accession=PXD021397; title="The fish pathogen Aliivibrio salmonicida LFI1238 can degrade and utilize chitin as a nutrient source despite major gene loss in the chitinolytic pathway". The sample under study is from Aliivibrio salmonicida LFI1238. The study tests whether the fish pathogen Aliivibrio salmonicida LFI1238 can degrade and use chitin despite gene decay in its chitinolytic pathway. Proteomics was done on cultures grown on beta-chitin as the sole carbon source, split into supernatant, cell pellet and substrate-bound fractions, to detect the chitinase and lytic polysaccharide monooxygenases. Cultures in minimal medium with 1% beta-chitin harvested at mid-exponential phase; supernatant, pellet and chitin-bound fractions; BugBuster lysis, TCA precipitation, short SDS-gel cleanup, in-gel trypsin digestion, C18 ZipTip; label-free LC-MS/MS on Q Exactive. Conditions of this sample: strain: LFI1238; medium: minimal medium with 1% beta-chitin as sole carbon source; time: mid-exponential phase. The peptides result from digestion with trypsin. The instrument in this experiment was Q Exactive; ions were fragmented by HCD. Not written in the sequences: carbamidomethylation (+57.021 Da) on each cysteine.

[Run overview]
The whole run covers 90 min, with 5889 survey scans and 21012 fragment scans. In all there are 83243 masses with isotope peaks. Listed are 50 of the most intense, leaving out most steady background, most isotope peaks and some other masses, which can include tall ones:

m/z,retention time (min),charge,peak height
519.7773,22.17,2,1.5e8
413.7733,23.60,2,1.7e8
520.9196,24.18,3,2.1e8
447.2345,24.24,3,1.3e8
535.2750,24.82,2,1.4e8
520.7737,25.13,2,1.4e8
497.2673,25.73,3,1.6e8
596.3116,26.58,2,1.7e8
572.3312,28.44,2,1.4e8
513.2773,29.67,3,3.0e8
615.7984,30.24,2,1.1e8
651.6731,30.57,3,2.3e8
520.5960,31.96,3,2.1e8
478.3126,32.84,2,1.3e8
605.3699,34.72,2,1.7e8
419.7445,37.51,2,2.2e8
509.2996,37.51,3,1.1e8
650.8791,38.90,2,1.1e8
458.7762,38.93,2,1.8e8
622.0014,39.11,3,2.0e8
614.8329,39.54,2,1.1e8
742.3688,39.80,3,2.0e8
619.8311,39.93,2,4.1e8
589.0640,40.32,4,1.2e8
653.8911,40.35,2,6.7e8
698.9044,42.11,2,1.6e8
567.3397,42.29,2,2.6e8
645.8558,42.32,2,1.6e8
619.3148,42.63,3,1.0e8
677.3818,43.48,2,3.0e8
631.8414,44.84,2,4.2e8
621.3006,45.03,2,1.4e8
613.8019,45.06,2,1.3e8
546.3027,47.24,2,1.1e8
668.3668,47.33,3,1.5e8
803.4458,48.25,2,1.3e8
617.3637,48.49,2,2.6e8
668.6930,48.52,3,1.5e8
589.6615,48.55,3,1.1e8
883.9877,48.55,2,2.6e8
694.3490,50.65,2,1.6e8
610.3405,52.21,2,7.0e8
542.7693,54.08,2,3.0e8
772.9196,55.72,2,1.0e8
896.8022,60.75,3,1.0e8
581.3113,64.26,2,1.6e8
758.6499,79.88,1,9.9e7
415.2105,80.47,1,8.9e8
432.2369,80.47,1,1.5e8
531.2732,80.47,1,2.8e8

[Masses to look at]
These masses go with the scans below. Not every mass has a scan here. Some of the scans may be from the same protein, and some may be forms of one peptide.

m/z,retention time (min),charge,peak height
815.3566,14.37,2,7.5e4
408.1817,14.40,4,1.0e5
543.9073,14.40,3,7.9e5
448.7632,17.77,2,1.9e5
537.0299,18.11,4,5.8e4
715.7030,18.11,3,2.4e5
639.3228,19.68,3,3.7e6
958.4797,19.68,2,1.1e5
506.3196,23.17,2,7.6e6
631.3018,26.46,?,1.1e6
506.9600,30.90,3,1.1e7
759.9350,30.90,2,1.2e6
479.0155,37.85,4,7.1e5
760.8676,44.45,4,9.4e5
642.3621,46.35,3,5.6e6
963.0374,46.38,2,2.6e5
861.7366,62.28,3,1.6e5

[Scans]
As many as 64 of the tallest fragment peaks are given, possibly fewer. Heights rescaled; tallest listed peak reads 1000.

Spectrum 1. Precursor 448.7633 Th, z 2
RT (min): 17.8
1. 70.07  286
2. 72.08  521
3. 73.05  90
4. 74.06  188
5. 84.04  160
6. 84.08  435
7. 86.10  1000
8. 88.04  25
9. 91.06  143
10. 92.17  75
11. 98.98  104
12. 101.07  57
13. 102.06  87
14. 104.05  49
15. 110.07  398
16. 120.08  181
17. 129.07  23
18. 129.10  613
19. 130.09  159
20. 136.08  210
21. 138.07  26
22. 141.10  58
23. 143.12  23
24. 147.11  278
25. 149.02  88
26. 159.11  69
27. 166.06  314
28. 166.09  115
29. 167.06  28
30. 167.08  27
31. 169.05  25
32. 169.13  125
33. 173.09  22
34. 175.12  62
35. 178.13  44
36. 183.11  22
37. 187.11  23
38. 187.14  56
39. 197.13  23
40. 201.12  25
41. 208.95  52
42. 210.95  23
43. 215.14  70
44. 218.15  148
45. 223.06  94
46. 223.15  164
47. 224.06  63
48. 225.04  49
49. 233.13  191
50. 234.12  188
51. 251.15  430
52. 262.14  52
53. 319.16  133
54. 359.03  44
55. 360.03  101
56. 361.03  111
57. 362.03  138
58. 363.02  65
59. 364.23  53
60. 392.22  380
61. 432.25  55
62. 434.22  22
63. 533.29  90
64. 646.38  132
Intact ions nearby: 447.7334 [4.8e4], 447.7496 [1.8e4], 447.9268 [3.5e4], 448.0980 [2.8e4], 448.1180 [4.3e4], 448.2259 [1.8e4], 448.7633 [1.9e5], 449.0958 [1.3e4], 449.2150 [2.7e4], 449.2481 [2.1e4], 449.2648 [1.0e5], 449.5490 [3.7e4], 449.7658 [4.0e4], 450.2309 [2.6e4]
Sequence: IHLTIGDK, probability 0.99
Assigned peaks: 147.11 is y1, 262.14 is y2, 319.16 is y3, 432.25 is y4, 533.29 is y5, 646.38 is y6, 392.22 is y7^2, 251.15 is b2, 364.23 is b3, 129.10 is y1-H2O, 130.09 is y1-NH3, 223.15 is a2, 74.06 is imm T, 84.08 is imm K-NH3, 86.10 is imm L/I, 88.04 is imm D, 110.07 is imm H

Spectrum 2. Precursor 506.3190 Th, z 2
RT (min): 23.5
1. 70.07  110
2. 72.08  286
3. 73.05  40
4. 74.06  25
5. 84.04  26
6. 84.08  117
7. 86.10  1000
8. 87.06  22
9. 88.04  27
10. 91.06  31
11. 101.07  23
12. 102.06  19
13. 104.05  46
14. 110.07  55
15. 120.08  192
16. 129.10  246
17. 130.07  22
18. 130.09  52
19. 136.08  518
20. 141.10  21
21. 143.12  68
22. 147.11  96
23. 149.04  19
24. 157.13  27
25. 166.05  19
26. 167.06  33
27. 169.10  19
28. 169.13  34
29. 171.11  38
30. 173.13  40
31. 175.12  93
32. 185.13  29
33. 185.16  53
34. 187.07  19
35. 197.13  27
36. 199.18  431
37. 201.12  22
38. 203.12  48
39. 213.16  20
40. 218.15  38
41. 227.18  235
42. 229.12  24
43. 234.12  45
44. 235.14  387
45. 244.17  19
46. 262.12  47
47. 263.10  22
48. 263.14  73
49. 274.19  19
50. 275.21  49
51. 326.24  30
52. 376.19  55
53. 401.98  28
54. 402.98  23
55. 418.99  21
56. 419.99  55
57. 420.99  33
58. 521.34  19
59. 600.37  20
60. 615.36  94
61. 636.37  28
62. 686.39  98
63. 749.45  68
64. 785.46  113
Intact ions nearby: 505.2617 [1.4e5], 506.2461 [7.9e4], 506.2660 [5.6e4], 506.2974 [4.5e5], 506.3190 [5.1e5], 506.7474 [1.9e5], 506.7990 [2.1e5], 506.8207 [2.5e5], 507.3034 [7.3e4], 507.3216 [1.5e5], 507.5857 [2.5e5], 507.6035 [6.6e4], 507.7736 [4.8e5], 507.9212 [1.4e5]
Sequence: IIVAGANVVR, probability 0.99
Assigned peaks: 175.12 is y1, 274.19 is y2, 615.36 is y6, 686.39 is y7, 785.46 is y8, 227.18 is b2, 326.24 is b3, 199.18 is a2, 143.12 is internal-VA-CO, 171.11 is internal-VA, 185.16 is internal-IV-CO, 213.16 is internal-IV, 72.08 is imm V, 86.10 is imm L/I, 87.06 is imm N

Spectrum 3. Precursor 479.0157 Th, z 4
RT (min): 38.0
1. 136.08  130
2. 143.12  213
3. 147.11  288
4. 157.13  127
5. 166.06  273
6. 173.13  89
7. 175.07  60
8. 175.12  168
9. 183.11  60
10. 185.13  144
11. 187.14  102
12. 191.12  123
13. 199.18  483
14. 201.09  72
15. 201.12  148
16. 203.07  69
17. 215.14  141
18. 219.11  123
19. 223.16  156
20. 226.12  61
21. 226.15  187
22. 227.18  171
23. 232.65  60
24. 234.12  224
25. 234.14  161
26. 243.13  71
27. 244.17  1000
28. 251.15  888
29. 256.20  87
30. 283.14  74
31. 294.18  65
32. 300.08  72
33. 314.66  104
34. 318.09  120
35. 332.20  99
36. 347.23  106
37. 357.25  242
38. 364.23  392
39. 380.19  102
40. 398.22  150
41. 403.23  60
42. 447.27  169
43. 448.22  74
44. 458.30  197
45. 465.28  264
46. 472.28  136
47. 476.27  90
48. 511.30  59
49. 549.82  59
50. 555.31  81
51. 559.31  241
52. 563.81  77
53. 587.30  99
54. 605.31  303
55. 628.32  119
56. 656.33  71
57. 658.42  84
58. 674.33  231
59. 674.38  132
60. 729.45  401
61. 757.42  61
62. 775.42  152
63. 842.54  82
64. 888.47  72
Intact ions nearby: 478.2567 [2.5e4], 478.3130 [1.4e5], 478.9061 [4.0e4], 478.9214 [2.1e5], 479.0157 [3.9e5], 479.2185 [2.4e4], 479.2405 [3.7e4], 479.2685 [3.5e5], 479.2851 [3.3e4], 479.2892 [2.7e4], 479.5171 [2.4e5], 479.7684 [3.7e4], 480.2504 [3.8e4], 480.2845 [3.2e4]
Against scan 1, the neutral mass is about 1016.52 Da heavier. Recurring here: that scan's b2, b3 and y1.
Sequence: IHLTIGDKFTLDSDLPK, probability 0.99
Assigned peaks: 147.11 is y1, 244.17 is y2, 357.25 is y3, 472.28 is y4, 559.31 is y5, 674.33 is y6, 888.47 is y8, 251.15 is b2, 364.23 is b3, 465.28 is b4, 563.81 is b10^2, 226.15 is y2-H2O, 656.33 is y6-H2O, 447.27 is b4-H2O, 223.16 is a2, 175.07 is internal-DS-CO, 187.14 is internal-LT-CO, 203.07 is internal-DS, 215.14 is internal-LT, 300.08 is internal-DSD-H2O, 318.09 is internal-DSD, 448.22 is internal-GDKF

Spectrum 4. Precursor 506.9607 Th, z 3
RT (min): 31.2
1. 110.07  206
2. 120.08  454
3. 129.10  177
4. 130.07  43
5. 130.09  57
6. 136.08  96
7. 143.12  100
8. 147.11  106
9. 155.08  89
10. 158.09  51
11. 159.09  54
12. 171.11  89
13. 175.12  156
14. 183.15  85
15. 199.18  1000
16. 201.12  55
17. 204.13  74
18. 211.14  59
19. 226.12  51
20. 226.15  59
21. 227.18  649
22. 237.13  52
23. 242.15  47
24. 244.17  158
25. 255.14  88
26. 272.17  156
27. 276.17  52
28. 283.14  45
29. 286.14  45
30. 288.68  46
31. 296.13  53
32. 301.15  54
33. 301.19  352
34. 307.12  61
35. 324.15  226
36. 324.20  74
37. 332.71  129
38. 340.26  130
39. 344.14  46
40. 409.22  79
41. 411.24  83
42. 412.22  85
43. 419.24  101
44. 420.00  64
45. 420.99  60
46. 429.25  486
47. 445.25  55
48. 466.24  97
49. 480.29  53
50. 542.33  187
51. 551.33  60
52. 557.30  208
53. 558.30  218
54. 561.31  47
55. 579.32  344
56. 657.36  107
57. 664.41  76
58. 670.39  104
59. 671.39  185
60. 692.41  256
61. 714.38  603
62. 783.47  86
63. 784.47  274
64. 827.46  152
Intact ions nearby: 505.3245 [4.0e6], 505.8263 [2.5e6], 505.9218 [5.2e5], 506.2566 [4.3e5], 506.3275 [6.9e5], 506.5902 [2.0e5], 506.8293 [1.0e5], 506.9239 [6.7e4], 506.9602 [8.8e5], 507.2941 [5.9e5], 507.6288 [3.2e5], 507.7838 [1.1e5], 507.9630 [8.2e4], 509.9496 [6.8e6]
Sequence: LGTHVAILGDLQGPK, probability 0.99
Assigned peaks: 147.11 is y1, 244.17 is y2, 301.19 is y3, 429.25 is y4, 542.33 is y5, 657.36 is y6, 714.38 is y7, 827.46 is y8, 171.11 is b2, 409.22 is b4, 579.32 is b6, 692.41 is b7, 129.10 is y1-H2O, 130.09 is y1-NH3, 226.15 is y2-H2O, 411.24 is y4-H2O, 412.22 is y4-NH3, 561.31 is b6-H2O, 143.12 is a2, 551.33 is a6, 664.41 is a7, 283.14 is internal-QGP, 286.14 is internal-LGD, 296.13 is internal-GTH, 110.07 is imm H

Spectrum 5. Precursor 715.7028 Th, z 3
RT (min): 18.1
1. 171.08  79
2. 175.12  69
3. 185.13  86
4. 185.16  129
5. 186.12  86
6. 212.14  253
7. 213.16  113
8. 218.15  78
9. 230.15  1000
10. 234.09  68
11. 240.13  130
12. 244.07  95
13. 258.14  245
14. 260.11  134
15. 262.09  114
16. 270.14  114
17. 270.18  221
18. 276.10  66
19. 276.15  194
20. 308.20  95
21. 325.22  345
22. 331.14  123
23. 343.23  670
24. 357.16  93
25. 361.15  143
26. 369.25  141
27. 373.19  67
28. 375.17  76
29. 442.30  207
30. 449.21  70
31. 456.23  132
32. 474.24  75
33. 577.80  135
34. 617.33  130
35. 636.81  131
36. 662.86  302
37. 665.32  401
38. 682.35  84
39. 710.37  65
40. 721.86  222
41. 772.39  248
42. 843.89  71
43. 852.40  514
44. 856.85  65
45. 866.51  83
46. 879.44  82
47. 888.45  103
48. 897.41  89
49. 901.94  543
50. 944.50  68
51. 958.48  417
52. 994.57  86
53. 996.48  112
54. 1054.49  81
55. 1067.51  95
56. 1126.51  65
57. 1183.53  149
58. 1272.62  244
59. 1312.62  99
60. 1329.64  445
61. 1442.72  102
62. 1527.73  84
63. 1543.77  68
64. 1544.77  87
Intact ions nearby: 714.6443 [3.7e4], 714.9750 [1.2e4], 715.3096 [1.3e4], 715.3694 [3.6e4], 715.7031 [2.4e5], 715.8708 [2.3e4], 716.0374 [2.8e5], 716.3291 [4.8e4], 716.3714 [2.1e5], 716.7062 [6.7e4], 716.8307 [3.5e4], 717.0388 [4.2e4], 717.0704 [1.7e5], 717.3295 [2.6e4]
Sequence: TKIVCTLGPATDRDNNLEK, probability 0.99
Assigned peaks: 276.15 is y2, 617.33 is y5, 888.45 is y7, 1272.62 is y11, 636.81 is y11^2, 1329.64 is y12, 665.32 is y12^2, 1442.72 is y13, 721.86 is y13^2, 1543.77 is y14, 772.39 is y14^2, 852.40 is y15^2, 901.94 is y16^2, 958.48 is y17^2, 230.15 is b2, 343.23 is b3, 442.30 is b4, 258.14 is y2-H2O, 1312.62 is y12-NH3, 843.89 is y15-NH3^2, 212.14 is b2-H2O, 325.22 is b3-H2O, 185.16 is internal-IV-CO, 213.16 is internal-IV, 234.09 is internal-CT-CO, 244.07 is internal-CT-H2O, 260.11 is internal-VC, 262.09 is internal-CT, 270.14 is internal-PAT, 357.16 is internal-CTL-H2O, 361.15 is internal-VCT, 373.19 is internal-IVC, 375.17 is internal-CTL, 474.24 is internal-IVCT, 1544.77 is y14 13C

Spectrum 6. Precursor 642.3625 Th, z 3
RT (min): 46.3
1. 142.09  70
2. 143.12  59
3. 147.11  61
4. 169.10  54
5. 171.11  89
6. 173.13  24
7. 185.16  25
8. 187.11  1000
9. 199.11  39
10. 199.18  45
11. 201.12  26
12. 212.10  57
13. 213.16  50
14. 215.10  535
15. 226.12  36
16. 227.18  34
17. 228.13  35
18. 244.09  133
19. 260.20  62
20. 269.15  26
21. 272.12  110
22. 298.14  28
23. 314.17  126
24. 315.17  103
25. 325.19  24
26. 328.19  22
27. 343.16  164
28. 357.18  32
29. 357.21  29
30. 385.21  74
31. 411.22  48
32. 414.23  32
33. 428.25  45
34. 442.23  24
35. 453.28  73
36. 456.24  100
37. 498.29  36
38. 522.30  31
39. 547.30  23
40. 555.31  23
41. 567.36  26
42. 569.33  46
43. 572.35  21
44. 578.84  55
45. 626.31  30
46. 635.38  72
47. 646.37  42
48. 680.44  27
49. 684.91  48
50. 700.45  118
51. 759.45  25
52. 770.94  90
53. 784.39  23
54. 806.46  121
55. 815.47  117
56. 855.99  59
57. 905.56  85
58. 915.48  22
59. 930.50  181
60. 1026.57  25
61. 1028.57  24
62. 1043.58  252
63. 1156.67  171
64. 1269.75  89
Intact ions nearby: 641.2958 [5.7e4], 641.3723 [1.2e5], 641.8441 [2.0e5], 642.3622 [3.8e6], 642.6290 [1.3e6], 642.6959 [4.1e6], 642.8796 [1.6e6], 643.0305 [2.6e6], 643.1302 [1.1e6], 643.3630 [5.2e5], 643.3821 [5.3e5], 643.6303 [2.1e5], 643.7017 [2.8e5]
Sequence: DVVAGDVLLLDDGRVQLK, probability 0.99
Assigned peaks: 147.11 is y1, 260.20 is y2, 700.45 is y6, 815.47 is y7, 930.50 is y8, 1043.58 is y9, 522.30 is y9^2, 1156.67 is y10, 578.84 is y10^2, 1269.75 is y11, 635.38 is y11^2, 684.91 is y12^2, 770.94 is y14^2, 806.46 is y15^2, 855.99 is y16^2, 215.10 is b2, 314.17 is b3, 385.21 is b4, 442.23 is b5, 1026.57 is y9-NH3, 187.11 is a2, 357.21 is a4, 414.23 is a5, 143.12 is internal-VA-CO, 171.11 is internal-VA, 185.16 is internal-VL-CO, 199.18 is internal-LL-CO, 213.16 is internal-VL, 227.18 is internal-LL, 228.13 is internal-VQ, 244.09 is internal-AGD, 272.12 is internal-GDV, 328.19 is internal-DVL, 343.16 is internal-VAGD
Looks chimeric with: TPEANIIKLPNISASIPQLHAVIK, charge 4, m/z 642.63; its peaks: 199.11 is b2, 567.36 is y5, 626.31 is b6, 680.44 is y6, 905.56 is y8

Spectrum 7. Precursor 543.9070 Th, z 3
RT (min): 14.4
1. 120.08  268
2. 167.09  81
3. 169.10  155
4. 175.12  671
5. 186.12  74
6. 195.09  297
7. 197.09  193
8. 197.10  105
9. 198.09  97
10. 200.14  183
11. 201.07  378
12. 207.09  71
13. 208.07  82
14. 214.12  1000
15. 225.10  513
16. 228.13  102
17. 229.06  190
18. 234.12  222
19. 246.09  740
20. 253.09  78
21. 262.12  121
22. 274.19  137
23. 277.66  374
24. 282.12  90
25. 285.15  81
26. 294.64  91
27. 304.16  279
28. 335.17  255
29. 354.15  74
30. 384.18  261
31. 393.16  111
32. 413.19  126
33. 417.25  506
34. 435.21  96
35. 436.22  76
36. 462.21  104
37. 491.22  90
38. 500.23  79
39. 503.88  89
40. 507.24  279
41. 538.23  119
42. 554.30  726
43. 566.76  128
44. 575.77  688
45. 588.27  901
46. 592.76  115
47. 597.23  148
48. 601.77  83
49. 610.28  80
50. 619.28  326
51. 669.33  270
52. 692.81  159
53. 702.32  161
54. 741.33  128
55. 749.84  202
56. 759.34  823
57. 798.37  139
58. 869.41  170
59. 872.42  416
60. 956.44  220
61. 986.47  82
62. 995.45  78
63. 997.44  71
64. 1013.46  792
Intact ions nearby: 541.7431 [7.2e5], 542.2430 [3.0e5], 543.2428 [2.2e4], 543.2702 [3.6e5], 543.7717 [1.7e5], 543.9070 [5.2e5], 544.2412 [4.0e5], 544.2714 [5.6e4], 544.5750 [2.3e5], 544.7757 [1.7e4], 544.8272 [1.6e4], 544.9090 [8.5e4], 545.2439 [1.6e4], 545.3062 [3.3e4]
Sequence: MNFSHGSAEDHIER, probability 0.99
Assigned peaks: 175.12 is y1, 304.16 is y2, 417.25 is y3, 554.30 is y4, 277.66 is y4^2, 669.33 is y5, 335.17 is y5^2, 798.37 is y6, 869.41 is y7, 435.21 is y7^2, 956.44 is y8, 1013.46 is y9, 507.24 is y9^2, 575.77 is y10^2, 619.28 is y11^2, 413.19 is y11^3, 692.81 is y12^2, 462.21 is y12^3, 749.84 is y13^2, 500.23 is y13^3, 246.09 is b2, 393.16 is b3, 995.45 is y9-H2O, 566.76 is y10-H2O^2, 610.28 is y11-H2O^2, 741.33 is y13-NH3^2, 229.06 is b2-NH3, 538.23 is precursor-NH3^3, 167.09 is internal-HG-CO, 195.09 is internal-HG, 197.10 is internal-SH-CO, 207.09 is internal-SH-H2O, 225.10 is internal-SH, 234.12 is internal-NF-CO, 253.09 is internal-DH, 262.12 is internal-NF, 282.12 is internal-SHG, 120.08 is imm F

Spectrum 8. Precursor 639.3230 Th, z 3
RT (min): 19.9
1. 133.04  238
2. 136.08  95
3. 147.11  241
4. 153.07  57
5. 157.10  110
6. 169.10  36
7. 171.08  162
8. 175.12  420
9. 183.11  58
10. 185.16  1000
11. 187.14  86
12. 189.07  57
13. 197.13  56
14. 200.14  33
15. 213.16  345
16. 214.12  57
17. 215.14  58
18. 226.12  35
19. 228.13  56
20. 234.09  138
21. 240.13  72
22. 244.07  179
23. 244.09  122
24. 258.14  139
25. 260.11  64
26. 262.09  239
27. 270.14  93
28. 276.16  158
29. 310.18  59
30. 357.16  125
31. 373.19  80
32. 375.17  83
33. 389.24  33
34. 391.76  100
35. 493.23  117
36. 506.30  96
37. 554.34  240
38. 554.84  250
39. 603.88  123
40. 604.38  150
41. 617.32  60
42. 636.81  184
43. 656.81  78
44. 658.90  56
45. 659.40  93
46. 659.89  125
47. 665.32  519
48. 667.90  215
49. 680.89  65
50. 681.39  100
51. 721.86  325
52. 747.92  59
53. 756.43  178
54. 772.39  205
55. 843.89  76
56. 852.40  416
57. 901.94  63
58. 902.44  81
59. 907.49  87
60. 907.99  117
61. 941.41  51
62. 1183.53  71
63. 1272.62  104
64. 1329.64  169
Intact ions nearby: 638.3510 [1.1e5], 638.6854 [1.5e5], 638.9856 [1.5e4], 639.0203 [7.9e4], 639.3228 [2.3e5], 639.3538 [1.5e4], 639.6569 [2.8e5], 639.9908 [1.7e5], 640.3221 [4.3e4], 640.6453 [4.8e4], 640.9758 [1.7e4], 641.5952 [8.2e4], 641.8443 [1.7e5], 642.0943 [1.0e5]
Compared with scan 5, this peptide measures about 229.14 Da lighter. Recurring here: scan 5's y11, y11^2, y12, y12^2, y13^2, y14^2, y15^2 and y16^2. Moved by the same mass: that scan's b4 to 213.16 (b2 here).
Sequence: IVCTLGPATDRDNNLEK, probability 0.99
Assigned peaks: 147.11 is y1, 276.16 is y2, 389.24 is y3, 617.32 is y5, 1272.62 is y11, 636.81 is y11^2, 1329.64 is y12, 665.32 is y12^2, 721.86 is y13^2, 772.39 is y14^2, 852.40 is y15^2, 901.94 is y16^2, 213.16 is b2, 373.19 is b3, 258.14 is y2-H2O, 656.81 is y12-NH3^2, 843.89 is y15-NH3^2, 185.16 is a2, 169.10 is internal-PA, 187.14 is internal-TL-CO, 197.13 is internal-TL-H2O, 200.14 is internal-NL-CO, 215.14 is internal-TL, 226.12 is internal-GPA, 228.13 is internal-NL, 234.09 is internal-CT-CO, 244.07 is internal-CT-H2O, 260.11 is internal-VC, 262.09 is internal-CT, 270.14 is internal-PAT, 357.16 is internal-CTL-H2O, 375.17 is internal-CTL, 133.04 is imm C(cam), 902.44 is y16^2 13C

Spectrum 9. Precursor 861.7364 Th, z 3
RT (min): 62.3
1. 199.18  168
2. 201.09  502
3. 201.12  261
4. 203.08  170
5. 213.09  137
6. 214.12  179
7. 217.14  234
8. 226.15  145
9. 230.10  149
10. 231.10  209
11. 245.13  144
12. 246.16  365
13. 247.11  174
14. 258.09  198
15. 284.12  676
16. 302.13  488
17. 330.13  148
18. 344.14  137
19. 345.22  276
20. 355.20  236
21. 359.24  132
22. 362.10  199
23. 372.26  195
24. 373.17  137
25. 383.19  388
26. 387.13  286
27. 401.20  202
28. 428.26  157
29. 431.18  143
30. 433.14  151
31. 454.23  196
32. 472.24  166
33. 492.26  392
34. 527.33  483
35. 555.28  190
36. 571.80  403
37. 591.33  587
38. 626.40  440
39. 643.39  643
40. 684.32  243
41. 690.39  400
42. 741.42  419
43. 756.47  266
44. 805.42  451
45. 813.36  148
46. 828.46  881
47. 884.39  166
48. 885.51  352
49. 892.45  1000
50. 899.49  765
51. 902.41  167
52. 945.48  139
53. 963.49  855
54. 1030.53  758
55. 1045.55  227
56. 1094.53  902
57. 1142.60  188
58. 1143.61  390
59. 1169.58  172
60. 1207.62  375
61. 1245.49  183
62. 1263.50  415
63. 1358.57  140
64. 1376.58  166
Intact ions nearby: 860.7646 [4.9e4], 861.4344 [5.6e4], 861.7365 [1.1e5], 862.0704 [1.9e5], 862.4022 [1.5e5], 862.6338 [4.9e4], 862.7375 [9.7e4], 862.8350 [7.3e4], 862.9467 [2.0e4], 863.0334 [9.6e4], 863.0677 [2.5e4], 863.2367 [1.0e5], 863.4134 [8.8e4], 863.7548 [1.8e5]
Sequence: AETVATEEAMDDIIMASDVVM[Oxidation]VAR, probability 0.99
Assigned peaks: 246.16 is y2, 345.22 is y3, 492.26 is y4, 591.33 is y5, 690.39 is y6, 805.42 is y7, 892.45 is y8, 963.49 is y9, 1094.53 is y10, 1207.62 is y11, 201.09 is b2, 302.13 is b3, 401.20 is b4, 472.24 is b5, 902.41 is b9, 1263.50 is b12, 1376.58 is b13, 428.26 is y4-CH4SO, 527.33 is y5-CH4SO, 626.40 is y6-CH4SO, 741.42 is y7-CH4SO, 828.46 is y8-CH4SO, 899.49 is y9-CH4SO, 945.48 is y9-H2O, 1030.53 is y10-CH4SO, 1143.61 is y11-CH4SO, 284.12 is b3-H2O, 383.19 is b4-H2O, 454.23 is b5-H2O, 555.28 is b6-H2O, 684.32 is b7-H2O, 813.36 is b8-H2O, 884.39 is b9-H2O, 1245.49 is b12-H2O, 1358.57 is b13-H2O, 201.12 is internal-TV, 203.08 is internal-AM, 213.09 is internal-ET-H2O, 217.14 is internal-IM-CO, 231.10 is internal-ET, 245.13 is internal-IM, 247.11 is internal-VM[Oxidation], 330.13 is internal-EEA, 344.14 is internal-DDI, 362.10 is internal-MDD, 373.17 is internal-ASDV, 431.18 is internal-ATEE, 433.14 is internal-AMDD

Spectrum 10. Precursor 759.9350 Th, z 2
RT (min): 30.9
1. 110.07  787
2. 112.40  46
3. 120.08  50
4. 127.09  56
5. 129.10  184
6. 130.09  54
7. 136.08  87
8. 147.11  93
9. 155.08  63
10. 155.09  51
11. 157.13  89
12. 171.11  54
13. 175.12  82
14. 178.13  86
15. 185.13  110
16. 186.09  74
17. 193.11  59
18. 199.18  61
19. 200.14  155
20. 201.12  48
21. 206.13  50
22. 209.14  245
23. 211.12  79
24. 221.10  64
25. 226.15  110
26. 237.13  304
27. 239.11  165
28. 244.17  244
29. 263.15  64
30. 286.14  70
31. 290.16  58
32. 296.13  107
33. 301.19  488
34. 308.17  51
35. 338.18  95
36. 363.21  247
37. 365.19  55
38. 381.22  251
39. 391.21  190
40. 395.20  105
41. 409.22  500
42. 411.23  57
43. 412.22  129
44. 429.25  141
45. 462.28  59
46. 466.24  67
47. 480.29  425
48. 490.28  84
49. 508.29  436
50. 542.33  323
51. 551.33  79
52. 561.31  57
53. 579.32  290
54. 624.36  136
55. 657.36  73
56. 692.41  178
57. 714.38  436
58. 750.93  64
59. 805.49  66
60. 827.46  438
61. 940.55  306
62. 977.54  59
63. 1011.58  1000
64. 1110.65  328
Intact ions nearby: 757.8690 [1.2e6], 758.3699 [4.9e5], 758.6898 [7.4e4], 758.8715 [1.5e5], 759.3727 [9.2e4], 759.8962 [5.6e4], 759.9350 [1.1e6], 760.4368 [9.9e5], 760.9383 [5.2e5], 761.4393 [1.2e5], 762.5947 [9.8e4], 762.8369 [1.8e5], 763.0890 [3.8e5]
Same neutral mass as scan 4, in a different charge state and at about the same time. The peaks in common include that scan's y1, y2, y3, y4, y5, y6, y7 and y8.
Sequence: LGTHVAILGDLQGPK, probability 0.99
Assigned peaks: 147.11 is y1, 244.17 is y2, 301.19 is y3, 429.25 is y4, 542.33 is y5, 657.36 is y6, 714.38 is y7, 827.46 is y8, 940.55 is y9, 1011.58 is y10, 1110.65 is y11, 624.36 is y12^2, 171.11 is b2, 409.22 is b4, 508.29 is b5, 579.32 is b6, 692.41 is b7, 805.49 is b8, 977.54 is b10, 129.10 is y1-H2O, 130.09 is y1-NH3, 226.15 is y2-H2O, 411.23 is y4-H2O, 412.22 is y4-NH3, 391.21 is b4-H2O, 490.28 is b5-H2O, 561.31 is b6-H2O, 381.22 is a4, 480.29 is a5, 551.33 is a6, 750.93 is precursor-H2O^2, 127.09 is internal-GP-CO, 155.08 is internal-GP, 157.13 is internal-AI-CO, 185.13 is internal-AI, 186.09 is internal-QG, 209.14 is internal-HV-CO, 211.12 is internal-TH-CO, 221.10 is internal-TH-H2O, 237.13 is internal-HV, 239.11 is internal-TH, 286.14 is internal-LGD, 296.13 is internal-GTH, 308.17 is internal-HVA, 338.18 is internal-THV, 395.20 is internal-GTHV, 110.07 is imm H

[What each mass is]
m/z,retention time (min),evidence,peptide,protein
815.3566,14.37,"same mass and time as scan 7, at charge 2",MNFSHGSAEDHIER,pykA
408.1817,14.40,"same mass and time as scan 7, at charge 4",MNFSHGSAEDHIER,pykA
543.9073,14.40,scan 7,MNFSHGSAEDHIER,pykA
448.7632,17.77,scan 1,IHLTIGDK,pykA
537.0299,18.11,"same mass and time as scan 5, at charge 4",TKIVCTLGPATDRDNNLEK,pykA
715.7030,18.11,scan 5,TKIVCTLGPATDRDNNLEK,pykA
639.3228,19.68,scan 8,IVCTLGPATDRDNNLEK,pykA
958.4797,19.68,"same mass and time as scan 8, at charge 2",IVCTLGPATDRDNNLEK,pykA
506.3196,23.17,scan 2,IIVAGANVVR,pykA
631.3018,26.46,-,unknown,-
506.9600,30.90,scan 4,LGTHVAILGDLQGPK,pykA
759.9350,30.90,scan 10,LGTHVAILGDLQGPK,pykA
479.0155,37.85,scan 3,IHLTIGDKFTLDSDLPK,pykA
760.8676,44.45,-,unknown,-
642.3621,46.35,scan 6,DVVAGDVLLLDDGRVQLK,pykA
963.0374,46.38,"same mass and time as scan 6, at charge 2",DVVAGDVLLLDDGRVQLK,pykA
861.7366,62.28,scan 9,AETVATEEAMDDIIMASDVVM[Oxidation]VAR,pykA

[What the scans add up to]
- Scans 1, 2, 3, 4, 5, 6, 7, 8, 9 and 10: 9 peptides of Pyruvate kinase (pykA, B6ERK0). These scans cover residues 8-50, 61-75, 86-102, 120-137 and 227-250 of its 481 residues.